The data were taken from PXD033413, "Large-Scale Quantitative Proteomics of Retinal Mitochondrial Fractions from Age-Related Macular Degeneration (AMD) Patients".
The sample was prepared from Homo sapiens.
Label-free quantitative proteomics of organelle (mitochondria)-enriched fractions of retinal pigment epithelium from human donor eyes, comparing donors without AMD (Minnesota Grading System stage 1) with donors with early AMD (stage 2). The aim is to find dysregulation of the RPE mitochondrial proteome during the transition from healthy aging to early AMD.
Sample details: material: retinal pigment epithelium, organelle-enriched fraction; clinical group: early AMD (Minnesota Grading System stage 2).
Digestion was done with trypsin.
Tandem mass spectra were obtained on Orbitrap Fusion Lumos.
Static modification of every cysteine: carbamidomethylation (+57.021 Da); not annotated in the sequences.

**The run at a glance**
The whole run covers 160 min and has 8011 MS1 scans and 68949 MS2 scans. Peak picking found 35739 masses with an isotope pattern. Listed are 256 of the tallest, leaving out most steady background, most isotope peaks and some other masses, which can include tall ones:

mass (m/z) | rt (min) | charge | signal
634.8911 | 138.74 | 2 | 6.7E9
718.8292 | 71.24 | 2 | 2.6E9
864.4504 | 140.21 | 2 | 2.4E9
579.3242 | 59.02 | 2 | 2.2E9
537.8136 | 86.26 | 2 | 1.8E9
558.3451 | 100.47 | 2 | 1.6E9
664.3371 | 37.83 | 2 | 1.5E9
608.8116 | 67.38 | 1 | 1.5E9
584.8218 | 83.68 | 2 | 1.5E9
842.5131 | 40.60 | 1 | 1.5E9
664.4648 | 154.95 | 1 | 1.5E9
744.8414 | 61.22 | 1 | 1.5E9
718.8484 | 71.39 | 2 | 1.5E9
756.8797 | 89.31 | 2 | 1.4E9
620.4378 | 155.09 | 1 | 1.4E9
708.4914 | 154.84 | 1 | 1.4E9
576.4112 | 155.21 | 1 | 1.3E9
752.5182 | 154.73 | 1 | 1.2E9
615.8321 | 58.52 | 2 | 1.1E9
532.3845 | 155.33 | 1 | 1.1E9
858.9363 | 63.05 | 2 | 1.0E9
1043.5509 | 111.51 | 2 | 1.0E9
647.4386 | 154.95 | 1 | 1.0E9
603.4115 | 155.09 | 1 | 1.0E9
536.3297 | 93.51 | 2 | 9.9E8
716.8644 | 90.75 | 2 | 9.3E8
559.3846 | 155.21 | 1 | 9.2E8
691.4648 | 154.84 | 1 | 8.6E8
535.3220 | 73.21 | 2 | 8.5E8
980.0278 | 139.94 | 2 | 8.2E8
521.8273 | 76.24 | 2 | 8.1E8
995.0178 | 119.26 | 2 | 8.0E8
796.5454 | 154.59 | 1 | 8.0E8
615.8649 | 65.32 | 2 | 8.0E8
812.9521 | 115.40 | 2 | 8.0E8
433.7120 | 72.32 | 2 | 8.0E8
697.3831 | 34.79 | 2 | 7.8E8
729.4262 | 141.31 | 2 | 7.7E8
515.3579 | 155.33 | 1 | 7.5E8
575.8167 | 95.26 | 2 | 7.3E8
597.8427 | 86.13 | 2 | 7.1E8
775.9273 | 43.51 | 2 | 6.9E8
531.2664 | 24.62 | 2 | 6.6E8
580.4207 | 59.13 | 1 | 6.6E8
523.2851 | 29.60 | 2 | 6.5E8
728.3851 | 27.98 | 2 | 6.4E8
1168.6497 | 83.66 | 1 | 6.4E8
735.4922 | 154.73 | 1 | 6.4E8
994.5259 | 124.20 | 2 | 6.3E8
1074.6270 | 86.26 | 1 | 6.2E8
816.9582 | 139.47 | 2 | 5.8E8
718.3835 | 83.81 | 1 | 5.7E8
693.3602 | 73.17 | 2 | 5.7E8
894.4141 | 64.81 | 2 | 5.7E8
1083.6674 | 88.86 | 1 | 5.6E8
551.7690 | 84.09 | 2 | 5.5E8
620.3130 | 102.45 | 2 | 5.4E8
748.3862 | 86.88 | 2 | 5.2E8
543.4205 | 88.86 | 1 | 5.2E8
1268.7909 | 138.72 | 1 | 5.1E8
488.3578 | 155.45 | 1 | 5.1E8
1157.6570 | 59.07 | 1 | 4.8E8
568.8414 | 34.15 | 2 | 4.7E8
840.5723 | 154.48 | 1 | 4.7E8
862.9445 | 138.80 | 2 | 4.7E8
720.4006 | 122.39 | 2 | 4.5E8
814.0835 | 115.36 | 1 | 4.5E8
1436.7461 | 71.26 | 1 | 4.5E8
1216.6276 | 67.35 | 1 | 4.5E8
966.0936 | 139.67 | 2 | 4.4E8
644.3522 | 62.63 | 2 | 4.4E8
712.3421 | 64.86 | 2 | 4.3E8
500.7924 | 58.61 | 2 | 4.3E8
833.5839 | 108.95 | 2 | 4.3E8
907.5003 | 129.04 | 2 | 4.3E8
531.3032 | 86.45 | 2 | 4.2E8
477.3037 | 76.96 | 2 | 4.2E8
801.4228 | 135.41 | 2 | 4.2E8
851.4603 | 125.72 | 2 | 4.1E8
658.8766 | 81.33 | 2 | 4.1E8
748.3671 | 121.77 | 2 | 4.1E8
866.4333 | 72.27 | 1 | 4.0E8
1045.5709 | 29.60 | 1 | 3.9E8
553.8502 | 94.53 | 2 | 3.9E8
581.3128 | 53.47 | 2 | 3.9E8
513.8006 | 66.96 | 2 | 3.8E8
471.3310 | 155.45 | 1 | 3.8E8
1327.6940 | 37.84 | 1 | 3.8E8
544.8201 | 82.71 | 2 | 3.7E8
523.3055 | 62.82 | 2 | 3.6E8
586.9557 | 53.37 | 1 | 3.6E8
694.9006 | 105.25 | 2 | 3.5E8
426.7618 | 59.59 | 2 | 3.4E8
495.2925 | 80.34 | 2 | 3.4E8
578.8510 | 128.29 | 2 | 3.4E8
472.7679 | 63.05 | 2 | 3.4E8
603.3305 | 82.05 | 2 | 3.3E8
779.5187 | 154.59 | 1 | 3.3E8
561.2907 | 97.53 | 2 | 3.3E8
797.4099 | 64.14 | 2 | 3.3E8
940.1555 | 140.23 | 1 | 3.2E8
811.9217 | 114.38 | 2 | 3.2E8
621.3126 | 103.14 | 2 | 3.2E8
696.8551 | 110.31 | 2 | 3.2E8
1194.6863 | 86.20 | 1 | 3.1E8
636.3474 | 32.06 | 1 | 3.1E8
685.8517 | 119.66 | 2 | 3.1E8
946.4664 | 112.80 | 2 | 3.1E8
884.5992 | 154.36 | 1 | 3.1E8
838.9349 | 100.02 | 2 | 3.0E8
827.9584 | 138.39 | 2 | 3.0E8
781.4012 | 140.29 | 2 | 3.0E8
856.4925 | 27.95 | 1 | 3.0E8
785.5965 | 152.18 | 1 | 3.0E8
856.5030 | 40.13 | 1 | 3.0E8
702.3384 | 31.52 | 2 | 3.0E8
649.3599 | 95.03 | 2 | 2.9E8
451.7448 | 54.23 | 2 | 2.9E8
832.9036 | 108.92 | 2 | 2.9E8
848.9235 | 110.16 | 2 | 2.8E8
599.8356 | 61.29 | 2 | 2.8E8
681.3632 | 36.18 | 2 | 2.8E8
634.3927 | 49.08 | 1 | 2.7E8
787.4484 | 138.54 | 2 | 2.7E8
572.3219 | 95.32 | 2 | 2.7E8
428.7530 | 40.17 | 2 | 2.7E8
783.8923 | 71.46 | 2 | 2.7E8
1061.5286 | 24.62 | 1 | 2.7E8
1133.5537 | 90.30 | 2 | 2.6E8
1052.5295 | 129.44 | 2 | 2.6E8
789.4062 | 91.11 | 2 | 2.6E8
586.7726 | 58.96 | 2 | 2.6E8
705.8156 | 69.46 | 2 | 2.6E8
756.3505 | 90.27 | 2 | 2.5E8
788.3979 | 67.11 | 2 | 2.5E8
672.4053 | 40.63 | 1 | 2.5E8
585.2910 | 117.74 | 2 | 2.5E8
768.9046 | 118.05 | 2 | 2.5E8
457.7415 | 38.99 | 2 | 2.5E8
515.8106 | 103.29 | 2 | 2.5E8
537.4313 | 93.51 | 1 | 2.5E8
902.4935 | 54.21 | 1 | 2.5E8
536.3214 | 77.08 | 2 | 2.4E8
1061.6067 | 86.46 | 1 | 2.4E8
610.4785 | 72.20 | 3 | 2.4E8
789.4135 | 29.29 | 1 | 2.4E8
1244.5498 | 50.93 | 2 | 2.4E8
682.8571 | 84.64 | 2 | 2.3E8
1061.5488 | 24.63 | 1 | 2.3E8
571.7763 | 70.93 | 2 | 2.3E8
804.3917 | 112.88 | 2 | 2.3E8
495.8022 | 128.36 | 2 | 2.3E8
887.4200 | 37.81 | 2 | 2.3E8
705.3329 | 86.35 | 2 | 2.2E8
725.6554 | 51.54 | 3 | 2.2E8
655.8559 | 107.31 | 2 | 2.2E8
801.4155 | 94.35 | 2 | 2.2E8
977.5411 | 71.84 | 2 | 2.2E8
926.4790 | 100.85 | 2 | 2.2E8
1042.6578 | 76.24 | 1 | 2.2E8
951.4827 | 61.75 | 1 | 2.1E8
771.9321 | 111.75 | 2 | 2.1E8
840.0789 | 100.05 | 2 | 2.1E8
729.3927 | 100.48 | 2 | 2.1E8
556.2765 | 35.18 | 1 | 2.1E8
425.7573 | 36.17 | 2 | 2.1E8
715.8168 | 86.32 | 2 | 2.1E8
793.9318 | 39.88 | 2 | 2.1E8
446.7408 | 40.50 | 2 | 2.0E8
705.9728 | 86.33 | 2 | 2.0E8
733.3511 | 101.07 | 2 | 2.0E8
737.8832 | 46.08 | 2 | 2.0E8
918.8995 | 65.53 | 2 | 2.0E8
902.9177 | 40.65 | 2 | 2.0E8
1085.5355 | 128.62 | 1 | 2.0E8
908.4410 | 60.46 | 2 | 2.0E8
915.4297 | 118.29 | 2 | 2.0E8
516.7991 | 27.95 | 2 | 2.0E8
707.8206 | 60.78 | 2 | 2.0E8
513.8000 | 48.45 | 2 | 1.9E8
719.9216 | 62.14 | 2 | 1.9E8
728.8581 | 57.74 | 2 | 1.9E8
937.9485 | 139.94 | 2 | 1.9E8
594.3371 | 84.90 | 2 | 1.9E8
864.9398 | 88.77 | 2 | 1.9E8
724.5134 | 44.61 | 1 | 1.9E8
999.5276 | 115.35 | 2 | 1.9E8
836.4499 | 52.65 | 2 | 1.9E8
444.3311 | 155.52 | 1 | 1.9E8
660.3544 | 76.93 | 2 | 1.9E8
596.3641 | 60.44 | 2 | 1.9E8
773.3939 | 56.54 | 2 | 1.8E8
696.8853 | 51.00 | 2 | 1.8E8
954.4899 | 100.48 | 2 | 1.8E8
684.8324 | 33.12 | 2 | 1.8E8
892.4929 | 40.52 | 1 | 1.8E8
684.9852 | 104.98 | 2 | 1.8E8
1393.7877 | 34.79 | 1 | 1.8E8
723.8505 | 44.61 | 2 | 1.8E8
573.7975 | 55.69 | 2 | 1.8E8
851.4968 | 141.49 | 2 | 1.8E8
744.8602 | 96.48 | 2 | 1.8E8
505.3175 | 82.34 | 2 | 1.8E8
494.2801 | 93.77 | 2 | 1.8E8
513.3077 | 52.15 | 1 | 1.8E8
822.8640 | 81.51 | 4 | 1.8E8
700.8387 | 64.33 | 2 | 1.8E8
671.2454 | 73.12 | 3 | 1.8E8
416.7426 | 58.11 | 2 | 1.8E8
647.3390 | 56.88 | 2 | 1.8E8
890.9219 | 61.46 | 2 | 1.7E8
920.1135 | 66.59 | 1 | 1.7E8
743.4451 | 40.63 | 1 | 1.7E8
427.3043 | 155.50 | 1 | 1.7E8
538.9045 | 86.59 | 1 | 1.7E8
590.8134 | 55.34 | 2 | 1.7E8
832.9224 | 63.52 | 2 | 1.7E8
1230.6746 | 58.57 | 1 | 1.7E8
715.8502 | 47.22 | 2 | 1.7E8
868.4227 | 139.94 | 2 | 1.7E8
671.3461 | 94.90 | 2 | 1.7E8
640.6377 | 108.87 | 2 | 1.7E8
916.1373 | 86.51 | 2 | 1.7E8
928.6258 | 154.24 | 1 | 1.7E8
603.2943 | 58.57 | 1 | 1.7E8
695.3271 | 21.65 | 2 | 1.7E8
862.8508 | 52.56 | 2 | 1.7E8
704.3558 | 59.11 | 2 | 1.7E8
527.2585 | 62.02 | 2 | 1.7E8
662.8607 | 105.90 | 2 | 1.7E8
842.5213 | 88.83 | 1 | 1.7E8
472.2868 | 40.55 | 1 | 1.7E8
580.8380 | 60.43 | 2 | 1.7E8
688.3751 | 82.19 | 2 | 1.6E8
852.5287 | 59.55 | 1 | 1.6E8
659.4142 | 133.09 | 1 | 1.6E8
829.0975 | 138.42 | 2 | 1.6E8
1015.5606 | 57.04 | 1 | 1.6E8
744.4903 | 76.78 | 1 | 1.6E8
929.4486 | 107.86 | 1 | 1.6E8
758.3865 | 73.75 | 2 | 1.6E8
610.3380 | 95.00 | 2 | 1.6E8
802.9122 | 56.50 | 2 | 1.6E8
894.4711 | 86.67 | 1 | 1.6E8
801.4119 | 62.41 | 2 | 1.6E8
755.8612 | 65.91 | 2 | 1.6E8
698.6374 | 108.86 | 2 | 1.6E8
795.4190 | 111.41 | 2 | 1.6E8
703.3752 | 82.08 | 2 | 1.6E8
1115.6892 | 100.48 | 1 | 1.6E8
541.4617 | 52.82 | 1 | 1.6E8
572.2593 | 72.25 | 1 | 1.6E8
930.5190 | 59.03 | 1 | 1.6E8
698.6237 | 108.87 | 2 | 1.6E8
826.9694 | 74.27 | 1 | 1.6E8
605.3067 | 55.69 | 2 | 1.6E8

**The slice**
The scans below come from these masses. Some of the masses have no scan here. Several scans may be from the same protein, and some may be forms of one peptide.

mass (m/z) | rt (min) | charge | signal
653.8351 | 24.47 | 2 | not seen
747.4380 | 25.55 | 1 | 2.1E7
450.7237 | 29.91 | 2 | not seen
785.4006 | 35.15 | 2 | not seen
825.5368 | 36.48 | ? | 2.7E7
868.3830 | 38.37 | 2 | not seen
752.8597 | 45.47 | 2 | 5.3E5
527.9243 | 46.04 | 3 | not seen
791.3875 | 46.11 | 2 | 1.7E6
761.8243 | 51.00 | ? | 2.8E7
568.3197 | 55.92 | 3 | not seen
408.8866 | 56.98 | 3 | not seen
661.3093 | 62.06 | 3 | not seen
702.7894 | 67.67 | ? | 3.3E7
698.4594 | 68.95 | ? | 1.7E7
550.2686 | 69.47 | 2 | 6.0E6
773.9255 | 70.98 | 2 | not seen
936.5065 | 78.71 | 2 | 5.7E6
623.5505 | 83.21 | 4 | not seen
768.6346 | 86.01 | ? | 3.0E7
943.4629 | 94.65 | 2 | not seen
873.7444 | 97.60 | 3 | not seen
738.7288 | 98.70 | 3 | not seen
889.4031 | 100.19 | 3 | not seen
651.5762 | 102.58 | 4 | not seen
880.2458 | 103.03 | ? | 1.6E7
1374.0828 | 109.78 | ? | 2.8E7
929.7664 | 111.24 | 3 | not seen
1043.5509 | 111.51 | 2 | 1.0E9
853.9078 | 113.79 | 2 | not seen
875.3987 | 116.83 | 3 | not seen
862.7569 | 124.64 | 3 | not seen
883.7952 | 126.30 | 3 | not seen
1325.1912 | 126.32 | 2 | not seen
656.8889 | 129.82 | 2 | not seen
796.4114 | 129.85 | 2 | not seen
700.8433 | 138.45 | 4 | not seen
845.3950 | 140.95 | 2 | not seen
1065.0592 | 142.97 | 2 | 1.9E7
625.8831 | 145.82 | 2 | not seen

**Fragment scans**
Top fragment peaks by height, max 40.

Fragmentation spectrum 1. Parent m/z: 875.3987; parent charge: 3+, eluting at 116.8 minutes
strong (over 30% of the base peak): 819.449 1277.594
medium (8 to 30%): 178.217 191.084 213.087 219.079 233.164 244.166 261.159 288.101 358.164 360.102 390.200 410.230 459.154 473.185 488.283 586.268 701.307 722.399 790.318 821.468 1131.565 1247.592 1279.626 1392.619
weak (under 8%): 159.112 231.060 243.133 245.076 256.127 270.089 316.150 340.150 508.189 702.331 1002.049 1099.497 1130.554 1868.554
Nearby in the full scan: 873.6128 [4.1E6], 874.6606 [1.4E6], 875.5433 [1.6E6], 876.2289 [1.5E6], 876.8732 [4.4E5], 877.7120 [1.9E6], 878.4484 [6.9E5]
Annotation: a2 (191.08) | DP internal (213.09) | b2 (219.08) | DD internal (231.06) | EL internal (243.13) | y2 (244.17) | DE internal (245.08) | b3-18 (288.10) | SVE internal (316.15) | DDE internal (360.10) | y7^2 (410.23) | DPDM internal (459.15) | ELDD internal (473.19) | y4 (488.28) | y6 (722.40) | y7 (819.45) | y11 (1277.59) | y12 (1392.62)
Sequence: MSSVELDDELLDPDMDPPHPFPK
Probability correct: 90%
Alternative assignments: none
From: H(+)/Cl(-) exchange transporter 7 (CLCN7, P51798)

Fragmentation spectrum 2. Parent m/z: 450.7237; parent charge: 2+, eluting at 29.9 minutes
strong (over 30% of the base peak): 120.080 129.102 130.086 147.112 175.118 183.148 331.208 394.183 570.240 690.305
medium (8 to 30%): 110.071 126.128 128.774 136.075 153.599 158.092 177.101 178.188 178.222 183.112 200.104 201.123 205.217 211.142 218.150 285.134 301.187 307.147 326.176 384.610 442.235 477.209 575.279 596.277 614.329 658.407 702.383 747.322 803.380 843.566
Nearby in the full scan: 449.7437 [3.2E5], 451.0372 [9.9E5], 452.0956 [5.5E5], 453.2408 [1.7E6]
Annotation: y1-17 (158.09) | y1 (175.12) | y3 (331.21) | b5 (570.24) | y5 (575.28) | y7 (803.38)
Sequence: PVEEDVGR
Probability correct: 90%
Alternative assignments: none
From: Sodium-coupled neutral amino acid transporter 7 (SLC38A7, Q9NVC3)

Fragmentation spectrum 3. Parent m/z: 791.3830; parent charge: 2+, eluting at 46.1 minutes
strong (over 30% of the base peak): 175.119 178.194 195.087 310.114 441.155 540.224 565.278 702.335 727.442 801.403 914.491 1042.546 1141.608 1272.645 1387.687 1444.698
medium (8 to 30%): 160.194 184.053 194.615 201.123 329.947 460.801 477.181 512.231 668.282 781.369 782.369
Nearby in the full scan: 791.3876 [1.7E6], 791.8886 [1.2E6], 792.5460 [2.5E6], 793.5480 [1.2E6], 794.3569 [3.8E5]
Annotation: y1 (175.12) | b2 (195.09) | b3 (310.11) | b4 (441.16) | a5 (512.23) | b5 (540.22) | y5 (565.28) | b6 (668.28) | y6 (702.34) | b7 (781.37) | y7 (801.40) | y8 (914.49) | y9 (1042.55) | y10 (1141.61) | y11 (1272.65) | y12 (1387.69) | y13 (1444.70)
Sequence: HGDMVQLVHGMTTR
Probability correct: 99%
Alternative assignments: none
From: Protein O-mannosyl-transferase 1 (POMT1, Q9Y6A1)

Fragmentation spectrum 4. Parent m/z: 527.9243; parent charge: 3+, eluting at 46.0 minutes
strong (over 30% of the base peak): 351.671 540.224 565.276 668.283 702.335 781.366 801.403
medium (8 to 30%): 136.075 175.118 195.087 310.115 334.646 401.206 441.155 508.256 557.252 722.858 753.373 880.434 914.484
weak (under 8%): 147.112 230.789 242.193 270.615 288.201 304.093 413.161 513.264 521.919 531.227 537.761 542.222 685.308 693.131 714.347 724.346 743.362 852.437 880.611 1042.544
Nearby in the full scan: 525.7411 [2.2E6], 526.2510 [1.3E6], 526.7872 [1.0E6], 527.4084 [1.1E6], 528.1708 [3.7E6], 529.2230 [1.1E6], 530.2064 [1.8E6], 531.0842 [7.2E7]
Same neutral mass as scan 3, at another charge and at about the same time. Shared peaks include scan 3's b6, b7, y1, y5, y6, y7, y8 and y9.
Annotation: y1 (175.12) | b2 (195.09) | b5^2 (270.62) | b3 (310.12) | b6^2 (334.65) | y6^2 (351.67) | y7^2 (401.21) | a4 (413.16) | b4 (441.16) | y4 (508.26) | y9-17^2 (513.26) | prec-18^3 (521.92) | b10^2 (537.76) | b5 (540.22) | y5 (565.28) | b6 (668.28) | y6-17 (685.31) | y6 (702.34) | y13-17^2 (714.35) | y13^2 (722.86) | a7 (753.37) | b7 (781.37) | y7 (801.40) | a8 (852.44) | b8 (880.43) | y8 (914.48) | y9 (1042.54)
Sequence: HGDMVQLVHGMTTR
Probability correct: 99%
Alternative assignments: none
From: Protein O-mannosyl-transferase 1 (POMT1, Q9Y6A1)

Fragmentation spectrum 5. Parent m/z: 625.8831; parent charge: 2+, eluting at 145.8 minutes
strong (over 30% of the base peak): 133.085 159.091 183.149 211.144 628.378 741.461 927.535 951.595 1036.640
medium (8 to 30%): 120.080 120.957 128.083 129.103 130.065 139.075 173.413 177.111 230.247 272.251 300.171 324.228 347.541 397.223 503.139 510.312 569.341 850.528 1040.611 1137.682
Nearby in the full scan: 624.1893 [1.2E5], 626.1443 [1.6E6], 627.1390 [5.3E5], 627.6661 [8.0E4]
Annotation: imm(W) (159.09) | a2 (183.15) | b2 (211.14) | LW internal (300.17) | b3 (324.23) | PLW internal (397.22) | b4 (510.31) | y10^2 (569.34) | y6 (628.38) | y7 (741.46) | y8 (927.54) | y9 (1040.61) | y10 (1137.68)
Sequence: IPLWLT(-18.01)GSLLR
Probability correct: 45%
Alternative assignments: IPLWLTGS(-18.01)LLR, 40%
From: Retinoid isomerohydrolase (RPE65, Q16518)

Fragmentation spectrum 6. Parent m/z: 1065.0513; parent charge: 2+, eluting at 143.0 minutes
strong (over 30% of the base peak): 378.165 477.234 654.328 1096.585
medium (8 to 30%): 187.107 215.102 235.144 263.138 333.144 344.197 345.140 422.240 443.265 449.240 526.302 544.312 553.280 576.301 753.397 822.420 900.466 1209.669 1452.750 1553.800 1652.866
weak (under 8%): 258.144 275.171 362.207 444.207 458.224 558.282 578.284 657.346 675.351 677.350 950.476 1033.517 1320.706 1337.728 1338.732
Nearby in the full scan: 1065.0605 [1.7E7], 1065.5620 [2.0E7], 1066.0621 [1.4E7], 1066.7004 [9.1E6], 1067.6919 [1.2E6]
Annotation: a2 (187.11) | b2 (215.10) | VY-28 internal (235.14) | y2-17 (258.14) | VY internal (263.14) | y2 (275.17) | PVF internal (344.20) | TDQ internal (345.14) | VYV internal (362.21) | b3 (378.17) | y3 (422.24) | PVFV internal (443.27) | VTDQ internal (444.21) | a4 (449.24) | TDQI internal (458.22) | b4 (477.23) | PVFVT internal (544.31) | y4 (553.28) | b5 (576.30) | y5 (654.33) | PVFVTM internal (675.35) | b6 (677.35) | y6 (753.40) | y7 (900.47) | b9 (1033.52) | y9 (1096.59) | y10 (1209.67) | y11-17 (1320.71) | y11 (1337.73) | y11 isotope (1338.73) | y12 (1452.75) | y13 (1553.80) | y14 (1652.87)
Sequence: DVYVVTDQIPVFVTMFQK
Probability correct: 99%
Alternative assignments: none
From: Transmembrane glycoprotein NMB (GPNMB, Q14956)

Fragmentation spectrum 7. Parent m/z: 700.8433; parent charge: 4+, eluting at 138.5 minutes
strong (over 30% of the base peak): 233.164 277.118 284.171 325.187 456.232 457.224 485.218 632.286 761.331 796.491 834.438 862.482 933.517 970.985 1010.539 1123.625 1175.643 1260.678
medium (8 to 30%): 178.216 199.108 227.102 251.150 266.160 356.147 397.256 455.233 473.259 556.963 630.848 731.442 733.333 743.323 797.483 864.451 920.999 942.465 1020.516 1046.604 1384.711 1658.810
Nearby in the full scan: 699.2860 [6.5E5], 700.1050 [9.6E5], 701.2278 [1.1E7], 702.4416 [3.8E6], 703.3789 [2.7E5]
Annotation: EP-28 internal (199.11) | EP internal (227.10) | HL internal (251.15) | y2-18 (266.16) | FE internal (277.12) | y2 (284.17) | GPGL internal (325.19) | y3 (397.26) | a5 (457.22) | b5 (485.22) | y11^2 (630.85) | b6 (632.29) | a7 (733.33) | b7-18 (743.32) | b7 (761.33) | y14^2 (834.44) | y16^2 (942.47) | y17^2 (970.99) | y9 (1010.54) | y18^2 (1020.52) | y10 (1123.63) | y11 (1260.68)
Sequence: CGPGLFEVGSEPFYHLFD(-18.01)GQALLHK
Probability correct: 35%
Alternative assignments: none
From: Retinoid isomerohydrolase (RPE65, Q16518), if the peptide is right

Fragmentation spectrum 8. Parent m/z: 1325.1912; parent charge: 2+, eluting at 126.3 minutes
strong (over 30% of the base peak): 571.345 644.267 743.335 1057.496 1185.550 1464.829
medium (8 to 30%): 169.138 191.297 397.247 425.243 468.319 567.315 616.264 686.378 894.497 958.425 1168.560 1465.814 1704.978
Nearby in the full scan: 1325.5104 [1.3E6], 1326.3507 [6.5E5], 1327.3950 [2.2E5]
Annotation: PVDGVV internal (567.32) | y5 (571.35) | b5 (644.27) | y6 (686.38) | b6 (743.34) | b8 (958.43) | b9 (1057.50) | b10 (1185.55) | y14 (1464.83)
Sequence: DYIDHVSQVQPVDGVVLVDPDLVK
Probability correct: 90%
Alternative assignments: none
From: S-arrestin (SAG, P10523)

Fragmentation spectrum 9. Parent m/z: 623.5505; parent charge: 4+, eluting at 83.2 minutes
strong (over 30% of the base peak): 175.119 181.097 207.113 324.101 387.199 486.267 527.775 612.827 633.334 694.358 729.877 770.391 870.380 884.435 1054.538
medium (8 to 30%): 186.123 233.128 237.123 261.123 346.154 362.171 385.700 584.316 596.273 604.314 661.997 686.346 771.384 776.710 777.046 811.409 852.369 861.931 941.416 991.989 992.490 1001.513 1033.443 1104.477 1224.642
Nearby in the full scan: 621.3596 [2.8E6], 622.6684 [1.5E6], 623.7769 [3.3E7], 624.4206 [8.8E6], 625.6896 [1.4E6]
Annotation: y1 (175.12) | GK internal (186.12) | PY-28 internal (233.13) | PY internal (261.12) | b2 (324.10) | CGK internal (346.15) | PYT internal (362.17) | y6^2 (385.70) | y3 (387.20) | y4 (486.27) | y9^2 (527.78) | y10^2 (584.32) | PYTYA internal (596.27) | y11-17^2 (604.31) | y11^2 (612.83) | y5 (633.33) | y12^2 (694.36) | y13^2 (729.88) | y6 (770.39) | y20^3 (776.71) | y20^3 isotope (777.05) | y14^2 (811.41) | b7-18 (852.37) | y15^2 (861.93) | b7 (870.38) | y7 (884.44) | y17^2 (991.99) | y17^2 isotope (992.49) | b8 (1033.44) | y9 (1054.54) | b9 (1104.48) | y11 (1224.64)
Sequence: YCGKPYTYAYGLGLNHFVPDR
Probability correct: 99%
Alternative assignments: none
From: Retinoid isomerohydrolase (RPE65, Q16518)

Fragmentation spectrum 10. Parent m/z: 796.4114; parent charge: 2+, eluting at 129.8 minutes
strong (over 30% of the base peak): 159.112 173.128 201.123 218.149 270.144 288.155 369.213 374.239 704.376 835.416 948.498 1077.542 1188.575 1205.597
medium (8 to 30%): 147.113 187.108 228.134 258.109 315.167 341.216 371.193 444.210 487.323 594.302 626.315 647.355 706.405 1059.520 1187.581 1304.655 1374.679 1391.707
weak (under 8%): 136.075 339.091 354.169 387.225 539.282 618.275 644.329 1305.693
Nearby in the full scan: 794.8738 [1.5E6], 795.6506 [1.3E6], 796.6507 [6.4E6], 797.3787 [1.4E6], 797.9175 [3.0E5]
Annotation: y1 (147.11) | SV-28 internal (159.11) | a2 (173.13) | SV internal (187.11) | b2 (201.12) | y2 (218.15) | VQ internal (228.13) | QE internal (258.11) | b3-18 (270.14) | b3 (288.16) | SVQ internal (315.17) | LGVA internal (341.22) | b4-18 (369.21) | QEL internal (371.19) | y4 (374.24) | b4 (387.23) | SVQE internal (444.21) | y5 (487.32) | y11-18^2 (594.30) | b6-18 (626.32) | b6 (644.33) | y6 (647.36) | y7 (704.38) | y8 (835.42) | y9 (948.50) | y10 (1077.54) | y11-18 (1187.58) | y11-17 (1188.58) | y11 (1205.60) | b13 (1374.68) | y13 (1391.71)
Sequence: SISVQELMGCLGVAK
Probability correct: 99%
Alternative assignments: none
From: SPARC-related modular calcium-binding protein 2 (SMOC2, Q9H3U7)

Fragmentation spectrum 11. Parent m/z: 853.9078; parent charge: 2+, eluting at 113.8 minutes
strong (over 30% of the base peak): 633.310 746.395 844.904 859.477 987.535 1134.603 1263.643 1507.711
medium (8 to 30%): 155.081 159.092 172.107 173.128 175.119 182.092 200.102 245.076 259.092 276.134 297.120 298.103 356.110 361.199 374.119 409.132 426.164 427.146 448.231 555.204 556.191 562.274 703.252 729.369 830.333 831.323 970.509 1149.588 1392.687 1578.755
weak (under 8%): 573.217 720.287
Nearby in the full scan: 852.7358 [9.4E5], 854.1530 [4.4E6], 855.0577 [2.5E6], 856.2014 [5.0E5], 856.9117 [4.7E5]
Annotation: imm(W) (159.09) | a2 (172.11) | y1 (175.12) | b2-18 (182.09) | b2 (200.10) | DE internal (245.08) | EE internal (259.09) | FQ internal (276.13) | b3-18 (297.12) | b3-17 (298.10) | DEE-18 internal (356.11) | y2 (361.20) | DEE internal (374.12) | b4-18 (426.16) | b4-17 (427.15) | y3 (448.23) | b5-18 (555.20) | b5-17 (556.19) | y4 (562.27) | b5 (573.22) | y5 (633.31) | b6-17 (703.25) | b6 (720.29) | y6-17 (729.37) | y6 (746.40) | b7-18 (830.33) | b7-17 (831.32) | prec-18^2 (844.90) | y7 (859.48) | y8-17 (970.51) | y8 (987.54) | y9 (1134.60) | y10 (1263.64) | y11 (1392.69) | y12 (1507.71) | y13 (1578.76)
Sequence: QADEEFQILANSWR
Probability correct: 99%
Alternative assignments: none
From: Dolichyl-diphosphooligosaccharide--protein glycosyltransferase subunit MAGT1 (MAGT1, Q9H0U3)

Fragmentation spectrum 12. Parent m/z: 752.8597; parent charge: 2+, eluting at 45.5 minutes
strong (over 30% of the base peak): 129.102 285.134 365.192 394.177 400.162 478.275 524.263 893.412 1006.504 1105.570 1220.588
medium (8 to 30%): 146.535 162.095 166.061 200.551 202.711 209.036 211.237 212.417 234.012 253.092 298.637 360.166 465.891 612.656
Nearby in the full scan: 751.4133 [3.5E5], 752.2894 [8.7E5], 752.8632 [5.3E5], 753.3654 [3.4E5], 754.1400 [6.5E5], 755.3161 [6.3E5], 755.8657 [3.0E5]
Annotation: HD internal (253.09) | b2 (285.13) | b3 (400.16) | y8 (893.41) | y9 (1006.50) | y10 (1105.57) | y11 (1220.59)
Sequence: FHDVLGNERPSAY
Probability correct: 85%
Alternative assignments: none
From: Transmembrane glycoprotein NMB (GPNMB, Q14956)

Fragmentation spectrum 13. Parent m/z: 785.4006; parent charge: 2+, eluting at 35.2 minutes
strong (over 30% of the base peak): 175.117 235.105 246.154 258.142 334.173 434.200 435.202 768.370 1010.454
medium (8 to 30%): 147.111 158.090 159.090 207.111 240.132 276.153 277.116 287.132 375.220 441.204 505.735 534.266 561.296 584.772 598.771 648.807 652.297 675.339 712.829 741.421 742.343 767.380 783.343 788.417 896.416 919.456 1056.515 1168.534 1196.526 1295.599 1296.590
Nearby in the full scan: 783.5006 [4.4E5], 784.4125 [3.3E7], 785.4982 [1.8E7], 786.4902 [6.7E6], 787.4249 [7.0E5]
Annotation: none made
Sequence: not identified

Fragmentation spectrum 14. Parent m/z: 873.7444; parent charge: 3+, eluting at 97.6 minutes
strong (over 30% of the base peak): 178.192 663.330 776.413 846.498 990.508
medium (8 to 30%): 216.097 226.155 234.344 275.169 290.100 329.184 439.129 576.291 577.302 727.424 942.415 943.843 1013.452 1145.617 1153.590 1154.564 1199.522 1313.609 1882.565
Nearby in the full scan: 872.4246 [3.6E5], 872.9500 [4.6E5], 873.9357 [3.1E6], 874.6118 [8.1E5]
Annotation: SQ internal (216.10) | y2 (275.17) | SSD internal (290.10) | SQL internal (329.18) | CYD internal (439.13) | y5 (576.29) | b5 (577.30) | y6 (663.33) | y7 (776.41) | b9 (990.51) | y18-17^2 (1013.45) | y10 (1153.59) | y11 (1313.61)
Sequence: FTSQLLDQGTSQCYDVLSSDVQK
Probability correct: 90%
Alternative assignments: none
From: Dihydroxyacetone phosphate acyltransferase (GNPAT, O15228)

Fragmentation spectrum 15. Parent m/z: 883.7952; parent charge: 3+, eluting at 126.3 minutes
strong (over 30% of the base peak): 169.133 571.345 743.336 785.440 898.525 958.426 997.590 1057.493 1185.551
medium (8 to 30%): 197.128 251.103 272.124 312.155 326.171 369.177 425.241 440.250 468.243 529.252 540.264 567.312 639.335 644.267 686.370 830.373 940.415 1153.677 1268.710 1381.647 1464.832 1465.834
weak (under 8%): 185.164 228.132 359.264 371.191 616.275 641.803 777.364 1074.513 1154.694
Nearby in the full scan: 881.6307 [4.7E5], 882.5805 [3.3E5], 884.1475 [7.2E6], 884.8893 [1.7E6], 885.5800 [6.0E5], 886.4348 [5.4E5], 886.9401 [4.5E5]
Same neutral mass as scan 8, at another charge and at about the same time. Shared peaks include scan 8's b5, b6, b8, b9, b10, y5, y6 and y14.
Annotation: PV-28 internal (169.13) | PV internal (197.13) | QV internal (228.13) | a2 (251.10) | VDG internal (272.12) | PVD internal (312.16) | PDL internal (326.17) | y3 (359.26) | PVDG internal (369.18) | VDGV internal (371.19) | LVDP internal (425.24) | PVDGV internal (468.24) | b9^2 (529.25) | PVDGVV internal (567.31) | y5 (571.35) | a5 (616.28) | b11^2 (641.80) | b5 (644.27) | y6 (686.37) | b6 (743.34) | b14^2 (777.36) | y7 (785.44) | b7 (830.37) | y8 (898.53) | b8-18 (940.42) | b8 (958.43) | y9 (997.59) | b9 (1057.49) | y11 (1153.68) | b10 (1185.55) | y12 (1268.71) | y14 (1464.83) | y14 isotope (1465.83)
Sequence: DYIDHVSQVQPVDGVVLVDPDLVK
Probability correct: 99%
Alternative assignments: none
From: S-arrestin (SAG, P10523)

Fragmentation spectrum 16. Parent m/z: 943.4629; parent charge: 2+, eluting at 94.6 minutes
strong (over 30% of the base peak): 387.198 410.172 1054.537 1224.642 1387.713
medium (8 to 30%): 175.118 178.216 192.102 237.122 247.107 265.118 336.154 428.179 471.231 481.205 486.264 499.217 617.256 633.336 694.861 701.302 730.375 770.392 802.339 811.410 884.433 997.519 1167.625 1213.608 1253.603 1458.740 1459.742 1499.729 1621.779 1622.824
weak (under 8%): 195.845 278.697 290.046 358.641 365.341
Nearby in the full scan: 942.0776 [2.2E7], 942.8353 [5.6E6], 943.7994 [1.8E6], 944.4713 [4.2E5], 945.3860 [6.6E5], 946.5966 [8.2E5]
Compared with scan 9, this peptide measures about 605.26 Da lighter. Shared peaks include that scan's y3, y4, y5, y6, y7, y9, y11 and y14^2. Shifted by that mass: scan 9's b7 to 265.12 (b2 here), b8 to 428.18 (b3 here), b9 to 499.22 (b4 here).
Annotation: y1 (175.12) | a2 (237.12) | b2-18 (247.11) | b2 (265.12) | TYA internal (336.15) | y3 (387.20) | b3-18 (410.17) | b3 (428.18) | b4-18 (481.21) | y4 (486.26) | b4 (499.22) | y5 (633.34) | b6-18 (701.30) | y6 (770.39) | y14^2 (811.41) | y7 (884.43) | y8 (997.52) | y9 (1054.54) | y10 (1167.63) | y11 (1224.64) | b11 (1253.60) | y12 (1387.71) | y13 (1458.74) | y13 isotope (1459.74) | b13 (1499.73)
Sequence: YTYAYGLGLNHFVPDR
Probability correct: 99%
Alternative assignments: none
From: Retinoid isomerohydrolase (RPE65, Q16518)

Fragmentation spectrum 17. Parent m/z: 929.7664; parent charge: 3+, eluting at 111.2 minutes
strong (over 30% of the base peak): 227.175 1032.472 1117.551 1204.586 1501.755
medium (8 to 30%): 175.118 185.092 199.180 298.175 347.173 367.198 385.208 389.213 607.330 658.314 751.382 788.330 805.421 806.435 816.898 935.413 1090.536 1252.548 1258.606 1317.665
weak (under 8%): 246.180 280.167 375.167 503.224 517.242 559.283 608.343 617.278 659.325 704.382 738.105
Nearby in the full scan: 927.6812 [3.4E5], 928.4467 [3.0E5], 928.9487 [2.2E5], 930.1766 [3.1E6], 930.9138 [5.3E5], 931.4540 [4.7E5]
Annotation: y1 (175.12) | y3 (389.21) | PAYNG internal (503.22) | y6 (658.31) | b8 (805.42) | y9 (935.41) | y10 (1032.47) | b11 (1090.54) | y12 (1252.55) | b13 (1258.61)
Sequence: TPPPPAMIPMGPAYNGYPGGYPGDVDR
Probability correct: 90%
Alternative assignments: none
From: Lipolysis-stimulated lipoprotein receptor (LSR, Q86X29)
Looks chimeric with: ILMPSLSPTMEEGNIVK, 2+, precursor 929.98. Ions: b2 (227.18) | y2 (246.18) | y10 (1117.55) | y11 (1204.59) | y12 (1317.67) | y14 (1501.76)

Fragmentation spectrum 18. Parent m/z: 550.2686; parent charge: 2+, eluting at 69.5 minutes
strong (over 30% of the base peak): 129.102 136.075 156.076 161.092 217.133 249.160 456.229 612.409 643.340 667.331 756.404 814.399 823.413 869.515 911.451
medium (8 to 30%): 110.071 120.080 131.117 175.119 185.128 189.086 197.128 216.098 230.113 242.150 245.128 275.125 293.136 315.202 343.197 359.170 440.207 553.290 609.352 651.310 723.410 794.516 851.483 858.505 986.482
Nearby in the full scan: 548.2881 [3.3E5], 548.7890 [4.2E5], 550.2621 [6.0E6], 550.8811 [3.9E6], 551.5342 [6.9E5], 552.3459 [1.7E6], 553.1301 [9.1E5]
Annotation: imm(H) (110.07) | imm(F) (120.08) | y1 (156.08) | a2 (161.09) | b2 (189.09) | y2-18 (275.13) | y2 (293.14) | PFN internal (359.17) | y3 (440.21) | y7^2 (456.23) | y4 (553.29) | y5 (667.33) | y6 (814.40) | y7 (911.45)
Sequence: TSPFNLFHH
Probability correct: 99%
Alternative assignments: none
From: Retinoid isomerohydrolase (RPE65, Q16518)

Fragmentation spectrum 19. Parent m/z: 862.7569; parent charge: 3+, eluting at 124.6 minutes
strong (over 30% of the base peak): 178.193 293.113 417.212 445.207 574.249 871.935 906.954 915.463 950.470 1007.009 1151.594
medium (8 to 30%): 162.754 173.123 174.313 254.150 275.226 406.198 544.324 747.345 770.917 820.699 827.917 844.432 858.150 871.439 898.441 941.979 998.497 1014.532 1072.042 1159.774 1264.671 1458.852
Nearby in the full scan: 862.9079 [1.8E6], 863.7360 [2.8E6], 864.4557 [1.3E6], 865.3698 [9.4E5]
Annotation: a3 (254.15) | YE internal (293.11) | LYE internal (406.20) | a4 (417.21) | b4 (445.21) | y4 (544.32) | b5 (574.25) | y14^2 (827.92) | y7 (844.43) | y15^2 (871.44) | b16^2 (871.94) | y8-17 (898.44) | y16^2 (906.95) | y8 (915.46) | y17^2 (950.47) | y18-17^2 (998.50) | y18^2 (1007.01) | y9 (1014.53) | y10 (1151.59) | y11 (1264.67)
Sequence: (-17.03)-QGLYELSASNFELHVAQGDHFIK
Probability correct: 99%
Alternative assignments: none
From: Thioredoxin domain-containing protein 5 (TXNDC5, Q8NBS9)

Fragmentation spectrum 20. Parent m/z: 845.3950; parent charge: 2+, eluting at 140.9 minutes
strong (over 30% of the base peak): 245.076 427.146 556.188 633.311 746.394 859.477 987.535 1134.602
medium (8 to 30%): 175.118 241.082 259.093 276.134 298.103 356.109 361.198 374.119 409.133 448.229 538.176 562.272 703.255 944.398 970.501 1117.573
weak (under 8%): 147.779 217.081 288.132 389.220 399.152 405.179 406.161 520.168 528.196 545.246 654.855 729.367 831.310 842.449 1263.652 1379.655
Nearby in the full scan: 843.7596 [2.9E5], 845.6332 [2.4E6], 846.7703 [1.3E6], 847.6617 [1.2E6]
Compared with scan 11, this peptide measures about 17.03 Da lighter. Recurring here: that scan's y3, y4, y5, y6, y7, y8, y9 and y10. Moved by the same mass: scan 11's b5 to 556.19, b6 to 703.26.
Annotation: y1 (175.12) | DE-28 internal (217.08) | EE-18 internal (241.08) | DE internal (245.08) | EE internal (259.09) | FQ internal (276.13) | b3 (298.10) | DEE-18 internal (356.11) | y2 (361.20) | DEE internal (374.12) | FQI internal (389.22) | a4 (399.15) | EFQ internal (405.18) | EEF internal (406.16) | b4-18 (409.13) | b4 (427.15) | y3 (448.23) | a5 (528.20) | b5-18 (538.18) | y4-17 (545.25) | b5 (556.19) | y4 (562.27) | y5 (633.31) | b6 (703.26) | y6-17 (729.37) | y6 (746.39) | b7 (831.31) | y7-17 (842.45) | y7 (859.48) | b8 (944.40) | y8-17 (970.50) | y8 (987.54) | y9-17 (1117.57) | y9 (1134.60) | y10 (1263.65)
Sequence: (-17.03)-QADEEFQILANSWR
Probability correct: 99%
Alternative assignments: none
From: Dolichyl-diphosphooligosaccharide--protein glycosyltransferase subunit MAGT1 (MAGT1, Q9H0U3)

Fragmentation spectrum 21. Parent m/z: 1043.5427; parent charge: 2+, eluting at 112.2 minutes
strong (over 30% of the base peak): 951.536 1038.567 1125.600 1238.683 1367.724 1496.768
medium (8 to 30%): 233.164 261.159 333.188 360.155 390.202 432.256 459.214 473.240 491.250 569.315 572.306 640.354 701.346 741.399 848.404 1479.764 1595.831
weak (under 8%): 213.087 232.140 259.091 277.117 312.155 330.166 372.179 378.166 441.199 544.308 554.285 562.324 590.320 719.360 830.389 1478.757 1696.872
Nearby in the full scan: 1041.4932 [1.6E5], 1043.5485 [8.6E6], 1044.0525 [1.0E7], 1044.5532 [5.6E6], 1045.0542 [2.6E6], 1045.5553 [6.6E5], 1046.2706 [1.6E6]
Annotation: y2 (232.14) | a2 (233.16) | EE internal (259.09) | b2 (261.16) | FE internal (277.12) | ETV-18 internal (312.16) | ETV internal (330.17) | y3 (333.19) | FET-18 internal (360.16) | EEL internal (372.18) | FET internal (378.17) | b3 (390.20) | y4 (432.26) | b4-18 (473.24) | b4 (491.25) | a5 (562.32) | y5 (569.32) | b5-18 (572.31) | b5 (590.32) | y6 (640.35) | b6-18 (701.35) | b6 (719.36) | y7 (741.40) | b7-18 (830.39) | b7 (848.40) | y9 (951.54) | y10 (1038.57) | y11 (1125.60) | y12 (1238.68) | y13 (1367.72) | y14-18 (1478.76) | y14-18 isotope (1479.76) | y14 (1496.77) | y15 (1595.83) | y16 (1696.87)
Sequence: LFETVEELSSPLTAHVTGR
Probability correct: 99%
Alternative assignments: none
From: Retinoid isomerohydrolase (RPE65, Q16518)

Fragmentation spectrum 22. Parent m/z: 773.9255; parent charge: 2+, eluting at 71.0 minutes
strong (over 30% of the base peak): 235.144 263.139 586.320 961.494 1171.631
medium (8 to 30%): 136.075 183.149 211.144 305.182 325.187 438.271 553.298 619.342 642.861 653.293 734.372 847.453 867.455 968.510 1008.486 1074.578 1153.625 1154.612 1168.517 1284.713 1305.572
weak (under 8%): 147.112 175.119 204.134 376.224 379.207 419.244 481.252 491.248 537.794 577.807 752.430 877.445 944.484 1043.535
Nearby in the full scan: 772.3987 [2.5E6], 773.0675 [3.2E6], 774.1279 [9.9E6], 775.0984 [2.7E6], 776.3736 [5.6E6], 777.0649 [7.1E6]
Annotation: imm(Y) (136.08) | y1 (147.11) | LP-28 internal (183.15) | y2 (204.13) | LP internal (211.14) | a2 (235.14) | b2 (263.14) | y3 (305.18) | PLN internal (325.19) | b3 (376.22) | LPLN internal (438.27) | y9^2 (481.25) | y5 (491.25) | y10^2 (537.79) | PLNID internal (553.30) | y11-17^2 (577.81) | y11^2 (586.32) | y6 (619.34) | y12^2 (642.86) | y7 (734.37) | y8 (847.45) | y9 (961.49) | y10 (1074.58) | y11-18 (1153.63) | y11-17 (1154.61) | y11 (1171.63) | y12 (1284.71)
Sequence: YVLPLNIDKADTGK
Probability correct: 99%
Alternative assignments: none
From: Retinoid isomerohydrolase (RPE65, Q16518)
Looks chimeric with: LQHCMELTDLMR, 2+, precursor 773.86. Ions: y1 (175.12) | b3 (379.21) | y3 (419.24) | y7 (877.45) | y8 (1008.49) | y9 (1168.52) | y10 (1305.57)

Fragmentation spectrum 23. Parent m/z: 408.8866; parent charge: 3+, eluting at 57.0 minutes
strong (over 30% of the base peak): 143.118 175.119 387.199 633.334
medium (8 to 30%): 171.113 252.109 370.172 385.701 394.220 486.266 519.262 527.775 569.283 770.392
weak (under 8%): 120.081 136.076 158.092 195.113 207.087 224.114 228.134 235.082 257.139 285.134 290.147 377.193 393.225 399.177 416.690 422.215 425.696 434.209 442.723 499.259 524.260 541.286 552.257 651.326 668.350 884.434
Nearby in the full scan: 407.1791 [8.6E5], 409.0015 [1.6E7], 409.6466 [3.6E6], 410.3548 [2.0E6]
Relative to scan 16, this peptide measures about 661.27 Da lighter. The peaks in common include that scan's y1, y3, y4, y5, y6 and y7.
Annotation: imm(F) (120.08) | a2 (143.12) | y1-17 (158.09) | b2 (171.11) | y1 (175.12) | NH-28 internal (224.11) | b3 (228.13) | NH internal (252.11) | HF-28 internal (257.14) | HF internal (285.13) | y2 (290.15) | y3-17 (370.17) | y6^2 (385.70) | y3 (387.20) | NHF internal (399.18) | GLNH internal (422.22) | y7-17^2 (434.21) | y7^2 (442.72) | y4 (486.27) | y8^2 (499.26) | y9-17^2 (519.26) | y9^2 (527.78) | y5 (633.33) | y6 (770.39) | y7 (884.43)
Sequence: GLGLNHFVPDR
Probability correct: 99%
Alternative assignments: none
From: Retinoid isomerohydrolase (RPE65, Q16518)

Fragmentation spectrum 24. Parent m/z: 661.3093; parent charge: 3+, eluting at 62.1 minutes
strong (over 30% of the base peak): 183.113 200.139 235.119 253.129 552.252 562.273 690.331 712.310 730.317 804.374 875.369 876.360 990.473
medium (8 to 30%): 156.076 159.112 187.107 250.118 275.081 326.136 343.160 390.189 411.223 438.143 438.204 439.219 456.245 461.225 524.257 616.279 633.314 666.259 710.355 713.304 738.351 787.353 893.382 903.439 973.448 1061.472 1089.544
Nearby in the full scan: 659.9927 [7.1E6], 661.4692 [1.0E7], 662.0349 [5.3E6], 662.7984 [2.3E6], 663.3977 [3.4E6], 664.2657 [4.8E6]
Annotation: y1 (156.08) | VS-28 internal (159.11) | VS internal (187.11) | a2 (200.14) | y2-18 (235.12) | y2 (253.13) | CN internal (275.08) | b3-17 (326.14) | b3 (343.16) | y3 (390.19) | CNY internal (438.14) | b4-17 (439.22) | b4 (456.25) | y4 (461.23) | y5 (562.27) | b5 (616.28) | y6 (633.31) | y7 (690.33) | b6-18 (712.31) | b6 (730.32) | y8-17 (787.35) | y8 (804.37) | b7-18 (875.37) | b7-17 (876.36) | b7 (893.38) | y9 (903.44) | y10-17 (973.45) | y10 (990.47) | b9-18 (1061.47) | y11 (1089.54)
Sequence: QVDLCNYVSVNGATAHPH
Probability correct: 99%
Alternative assignments: none
From: Retinoid isomerohydrolase (RPE65, Q16518)

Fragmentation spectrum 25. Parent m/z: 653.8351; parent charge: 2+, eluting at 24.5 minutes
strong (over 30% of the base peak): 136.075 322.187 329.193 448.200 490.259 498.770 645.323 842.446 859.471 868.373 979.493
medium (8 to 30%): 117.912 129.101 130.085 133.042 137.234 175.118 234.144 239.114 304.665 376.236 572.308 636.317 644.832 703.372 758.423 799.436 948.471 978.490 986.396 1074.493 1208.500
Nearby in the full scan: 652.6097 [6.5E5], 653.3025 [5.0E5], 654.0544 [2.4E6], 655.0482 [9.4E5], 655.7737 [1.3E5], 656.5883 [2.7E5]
Annotation: imm(Y) (136.08) | y1 (175.12) | HT internal (239.11) | y3 (329.19) | b3 (448.20) | y9-17^2 (490.26) | y9^2 (498.77) | y10^2 (572.31) | prec-18^2 (644.83) | prec-17^2 (645.32) | y7 (758.42) | y8-17 (842.45) | y8 (859.47) | b8 (978.49) | y9-17 (979.49)
Sequence: YFHTSVSRPGR
Probability correct: 99%
Alternative assignments: none
From: HLA class I histocompatibility antigen, alpha chain E (HLA-E, P13747)

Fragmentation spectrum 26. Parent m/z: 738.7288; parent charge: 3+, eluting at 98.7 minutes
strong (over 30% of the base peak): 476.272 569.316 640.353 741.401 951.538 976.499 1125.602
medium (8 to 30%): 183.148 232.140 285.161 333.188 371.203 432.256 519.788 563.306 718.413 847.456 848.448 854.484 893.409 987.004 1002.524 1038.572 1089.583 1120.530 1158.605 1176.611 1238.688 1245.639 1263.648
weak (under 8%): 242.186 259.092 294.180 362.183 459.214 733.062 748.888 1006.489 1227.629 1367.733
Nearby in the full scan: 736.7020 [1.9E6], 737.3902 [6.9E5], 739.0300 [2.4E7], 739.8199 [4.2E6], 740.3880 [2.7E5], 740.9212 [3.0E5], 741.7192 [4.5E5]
Compared with scan 21, this peptide measures about 128.09 Da heavier. Recurring here: scan 21's y5, y6, y7, y9, y10, y11, y12 and y13. Moved by the same mass: scan 21's b5 to 718.41 (b6 here), b6 to 847.46 (b7 here), b7 to 976.50 (b8 here).
Annotation: y2 (232.14) | b2 (242.19) | EE internal (259.09) | y5^2 (285.16) | y3 (333.19) | y7^2 (371.20) | y4 (432.26) | y9^2 (476.27) | y10^2 (519.79) | y11^2 (563.31) | y5 (569.32) | y6 (640.35) | b6 (718.41) | prec-17^3 (733.06) | y7 (741.40) | y14^2 (748.89) | b7 (847.46) | y8 (854.48) | y9 (951.54) | b8 (976.50) | y18^2 (987.00) | y10 (1038.57) | b9 (1089.58) | y11 (1125.60) | b10-18 (1158.61) | b10 (1176.61) | y12 (1238.69) | b11-18 (1245.64) | b11 (1263.65) | y13 (1367.73)
Sequence: KLFETVEELSSPLTAHVTGR
Probability correct: 99%
Alternative assignments: none
From: Retinoid isomerohydrolase (RPE65, Q16518)

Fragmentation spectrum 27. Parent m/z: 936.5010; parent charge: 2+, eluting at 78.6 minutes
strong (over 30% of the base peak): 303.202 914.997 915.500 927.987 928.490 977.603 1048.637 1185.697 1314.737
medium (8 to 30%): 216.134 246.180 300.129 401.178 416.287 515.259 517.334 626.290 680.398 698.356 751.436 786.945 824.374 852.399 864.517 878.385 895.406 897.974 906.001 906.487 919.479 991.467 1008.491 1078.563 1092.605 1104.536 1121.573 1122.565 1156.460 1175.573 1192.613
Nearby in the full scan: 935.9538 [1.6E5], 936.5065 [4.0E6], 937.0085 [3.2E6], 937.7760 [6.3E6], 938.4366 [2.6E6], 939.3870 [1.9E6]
Annotation: y2 (246.18) | b3 (300.13) | y3 (303.20) | b4 (401.18) | y4 (416.29) | y5 (517.33) | y6 (680.40) | y7 (751.44) | y14^2 (786.95) | b7 (824.37) | y8 (864.52) | b8-17 (878.39) | b8 (895.41) | prec-17^2 (927.99) | prec-17^2 isotope (928.49) | y9 (977.60) | b9-17 (991.47) | b9 (1008.49) | y10 (1048.64) | b10-17 (1104.54) | b10 (1121.57) | b11-17 (1175.57) | y11 (1185.70) | b11 (1192.61) | y12 (1314.74)
Sequence: NGQTR(+0.98)EHALLAYTLGVK
Probability correct: 90%
Alternative assignments: none
From: Elongation factor 1-alpha 1 (EEF1A1, P68104) (or a close relative)

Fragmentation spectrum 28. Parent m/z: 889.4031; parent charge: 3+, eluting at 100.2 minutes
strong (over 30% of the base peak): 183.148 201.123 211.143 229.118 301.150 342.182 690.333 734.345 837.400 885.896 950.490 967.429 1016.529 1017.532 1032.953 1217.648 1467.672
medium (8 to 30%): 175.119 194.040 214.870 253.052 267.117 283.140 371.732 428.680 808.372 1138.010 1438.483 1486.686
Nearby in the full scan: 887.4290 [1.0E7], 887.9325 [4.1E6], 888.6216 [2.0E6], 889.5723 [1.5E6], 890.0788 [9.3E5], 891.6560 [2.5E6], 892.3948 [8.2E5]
Annotation: y1 (175.12) | PI-28 internal (183.15) | a2 (201.12) | PI internal (211.14) | b2 (229.12) | PIM internal (342.18) | y5 (690.33) | y12^2 (734.35) | y6 (837.40) | y15^2 (885.90) | y7 (950.49) | y16^2 (967.43) | y17^2 (1032.95) | y19^2 (1138.01) | y12 (1467.67)
Sequence: VEYPIMYSTDPEN(-17.03)GHIFNCIQR
Probability correct: 35%
Alternative assignments: none
From: Glutathione S-transferase 3, mitochondrial (MGST3, O14880), if the peptide is right

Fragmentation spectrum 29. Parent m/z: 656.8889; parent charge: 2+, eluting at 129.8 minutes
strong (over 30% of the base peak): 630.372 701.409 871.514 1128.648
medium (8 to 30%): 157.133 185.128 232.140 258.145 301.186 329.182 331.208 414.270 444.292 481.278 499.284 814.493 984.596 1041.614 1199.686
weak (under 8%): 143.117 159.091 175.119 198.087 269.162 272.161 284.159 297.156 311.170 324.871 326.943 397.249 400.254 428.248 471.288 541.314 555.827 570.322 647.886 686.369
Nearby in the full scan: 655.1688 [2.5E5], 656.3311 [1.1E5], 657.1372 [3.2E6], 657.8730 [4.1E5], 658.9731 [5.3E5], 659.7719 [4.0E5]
Annotation: a2 (157.13) | imm(W) (159.09) | y1 (175.12) | b2 (185.13) | y2 (232.14) | SGL internal (258.15) | b3 (272.16) | a4 (301.19) | b4-18 (311.17) | b4 (329.18) | y3 (331.21) | y4 (444.29) | b6-18 (481.28) | b6 (499.28) | y11-18^2 (555.83) | y5 (630.37) | prec-18^2 (647.89) | y6 (701.41) | y7 (814.49) | y8 (871.51) | y9 (984.60) | y10 (1041.61) | y11 (1128.65) | y12 (1199.69)
Sequence: IASGLGLAWIVGR
Probability correct: 99%
Alternative assignments: none
From: Glutathione S-transferase 3, mitochondrial (MGST3, O14880)

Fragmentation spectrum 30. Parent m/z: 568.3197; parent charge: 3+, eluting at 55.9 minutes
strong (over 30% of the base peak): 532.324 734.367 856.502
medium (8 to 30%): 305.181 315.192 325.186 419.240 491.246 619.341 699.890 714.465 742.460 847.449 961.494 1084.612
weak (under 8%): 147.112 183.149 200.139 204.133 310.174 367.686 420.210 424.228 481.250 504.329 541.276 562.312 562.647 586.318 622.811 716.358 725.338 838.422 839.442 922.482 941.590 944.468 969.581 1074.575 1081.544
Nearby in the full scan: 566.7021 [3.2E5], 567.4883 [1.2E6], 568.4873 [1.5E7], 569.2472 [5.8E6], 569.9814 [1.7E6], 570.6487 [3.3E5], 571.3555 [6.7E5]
Relative to scan 22, this peptide measures about 156.10 Da heavier. Recurring here: scan 22's y5, y6, y7, y8, y9, y9^2, y10 and y11^2. Moved by the same mass: that scan's b2 to 419.24 (b3 here), b3 to 532.32 (b4 here).
Annotation: y1 (147.11) | KA internal (200.14) | y2 (204.13) | y3 (305.18) | y6^2 (310.17) | b5^2 (315.19) | PLN internal (325.19) | y7^2 (367.69) | b3 (419.24) | y4 (420.21) | y8^2 (424.23) | y9^2 (481.25) | y5 (491.25) | a4 (504.33) | b4 (532.32) | prec-18^3 (562.31) | prec-17^3 (562.65) | y11^2 (586.32) | y6 (619.34) | b12^2 (699.89) | a6 (714.47) | y7-18 (716.36) | y7 (734.37) | b6 (742.46) | y8 (847.45) | b7 (856.50) | a8 (941.59) | y9-17 (944.47) | y9 (961.49) | b8 (969.58) | y10 (1074.58) | b9 (1084.61)
Sequence: RYVLPLNIDKADTGK
Probability correct: 99%
Alternative assignments: none
From: Retinoid isomerohydrolase (RPE65, Q16518)

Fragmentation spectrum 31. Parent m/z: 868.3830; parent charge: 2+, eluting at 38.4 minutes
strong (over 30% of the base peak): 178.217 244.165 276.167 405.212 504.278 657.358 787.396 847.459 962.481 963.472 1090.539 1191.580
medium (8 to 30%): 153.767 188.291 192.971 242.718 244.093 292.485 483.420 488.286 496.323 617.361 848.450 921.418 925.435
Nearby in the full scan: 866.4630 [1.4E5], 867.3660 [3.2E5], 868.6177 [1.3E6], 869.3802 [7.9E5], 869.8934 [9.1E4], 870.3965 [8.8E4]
Annotation: none made
Sequence: not identified

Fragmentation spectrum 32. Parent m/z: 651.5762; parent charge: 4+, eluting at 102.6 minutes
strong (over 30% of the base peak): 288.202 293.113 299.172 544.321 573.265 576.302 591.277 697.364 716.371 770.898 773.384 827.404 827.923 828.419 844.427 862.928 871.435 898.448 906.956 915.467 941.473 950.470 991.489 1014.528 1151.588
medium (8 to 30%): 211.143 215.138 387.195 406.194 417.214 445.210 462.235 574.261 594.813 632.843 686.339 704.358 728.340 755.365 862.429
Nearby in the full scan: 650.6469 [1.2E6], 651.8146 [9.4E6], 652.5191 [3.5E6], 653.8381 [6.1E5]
Relative to scan 19, the neutral mass is about 17.03 Da heavier. The peaks in common include scan 19's y7, y8, y9, y10, y14^2, y15^2, y16^2 and y17^2. Moved by the same mass: that scan's b4 to 462.24, b5 to 591.28.
Annotation: YE internal (293.11) | b3 (299.17) | LYE internal (406.19) | b4-17 (445.21) | b4 (462.24) | y4 (544.32) | b5-18 (573.27) | y10^2 (576.30) | b5 (591.28) | y11^2 (632.84) | y12^2 (697.36) | b6 (704.36) | y6 (716.37) | y13^2 (770.90) | b7-18 (773.38) | y7-17 (827.40) | y14^2 (827.92) | y14^2 isotope (828.42) | y7 (844.43) | b8 (862.43) | y15-17^2 (862.93) | y15^2 (871.44) | y8-17 (898.45) | y16^2 (906.96) | y8 (915.47) | y17-18^2 (941.47) | y17^2 (950.47) | y9 (1014.53) | y10 (1151.59)
Sequence: QGLYELSASNFELHVAQGDHFIK
Probability correct: 99%
Alternative assignments: none
From: Thioredoxin domain-containing protein 5 (TXNDC5, Q8NBS9)

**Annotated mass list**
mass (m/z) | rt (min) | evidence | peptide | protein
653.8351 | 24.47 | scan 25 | YFHTSVSRPGR | HLA-E
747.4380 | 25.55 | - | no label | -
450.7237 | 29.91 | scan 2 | PVEEDVGR | SLC38A7
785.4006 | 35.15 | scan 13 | no label | -
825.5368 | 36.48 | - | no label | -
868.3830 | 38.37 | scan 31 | no label | -
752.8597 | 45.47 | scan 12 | FHDVLGNERPSAY | GPNMB
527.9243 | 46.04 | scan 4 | HGDMVQLVHGMTTR | POMT1
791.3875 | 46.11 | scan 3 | HGDMVQLVHGMTTR | POMT1
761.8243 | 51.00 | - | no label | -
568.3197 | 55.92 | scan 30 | RYVLPLNIDKADTGK | RPE65
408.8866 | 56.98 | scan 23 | GLGLNHFVPDR | RPE65
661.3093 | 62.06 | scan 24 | QVDLCNYVSVNGATAHPH | RPE65
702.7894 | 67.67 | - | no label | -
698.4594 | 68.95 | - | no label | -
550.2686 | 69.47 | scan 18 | TSPFNLFHH | RPE65
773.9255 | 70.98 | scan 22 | YVLPLNIDKADTGK | RPE65
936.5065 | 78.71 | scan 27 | NGQTR(+0.98)EHALLAYTLGVK | EEF1A1 (or a close relative)
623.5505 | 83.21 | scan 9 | YCGKPYTYAYGLGLNHFVPDR | RPE65
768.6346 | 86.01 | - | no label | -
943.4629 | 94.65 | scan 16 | YTYAYGLGLNHFVPDR | RPE65
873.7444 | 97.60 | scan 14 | FTSQLLDQGTSQCYDVLSSDVQK | GNPAT
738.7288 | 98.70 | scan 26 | KLFETVEELSSPLTAHVTGR | RPE65
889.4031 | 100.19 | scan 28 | VEYPIMYSTDPEN(-17.03)GHIFNCIQR (only a guess) | MGST3, if the peptide is right
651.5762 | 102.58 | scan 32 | QGLYELSASNFELHVAQGDHFIK | TXNDC5
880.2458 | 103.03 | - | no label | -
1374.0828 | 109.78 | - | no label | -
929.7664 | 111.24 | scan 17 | TPPPPAMIPMGPAYNGYPGGYPGDVDR | LSR
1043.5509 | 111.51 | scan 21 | LFETVEELSSPLTAHVTGR | RPE65
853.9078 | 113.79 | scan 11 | QADEEFQILANSWR | MAGT1
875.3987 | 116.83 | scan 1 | MSSVELDDELLDPDMDPPHPFPK | CLCN7
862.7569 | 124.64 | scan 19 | (-17.03)-QGLYELSASNFELHVAQGDHFIK | TXNDC5
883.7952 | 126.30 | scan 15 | DYIDHVSQVQPVDGVVLVDPDLVK | SAG
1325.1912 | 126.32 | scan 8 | DYIDHVSQVQPVDGVVLVDPDLVK | SAG
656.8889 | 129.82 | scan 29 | IASGLGLAWIVGR | MGST3
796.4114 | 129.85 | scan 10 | SISVQELMGCLGVAK | SMOC2
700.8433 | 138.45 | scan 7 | CGPGLFEVGSEPFYHLFD(-18.01)GQALLHK (only a guess) | RPE65, if the peptide is right
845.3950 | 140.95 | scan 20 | (-17.03)-QADEEFQILANSWR | MAGT1
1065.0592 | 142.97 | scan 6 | DVYVVTDQIPVFVTMFQK | GPNMB
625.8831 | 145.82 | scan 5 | IPLWLT(-18.01)GSLLR (site uncertain) | RPE65

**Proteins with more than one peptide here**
- Scans 5, 9, 16, 18, 21, 22, 23, 24, 26 and 30: 10 peptides of Retinoid isomerohydrolase (RPE65, Q16518). These scans cover residues 14-44, 165-182, 306-314, 367-381 and 426-446 of its 533 residues. Scan 7 may belong here too.
- Scans 6 and 12: 2 peptides of Transmembrane glycoprotein NMB (GPNMB, Q14956). These scans cover residues 25-37 and 228-245 of its 572 residues.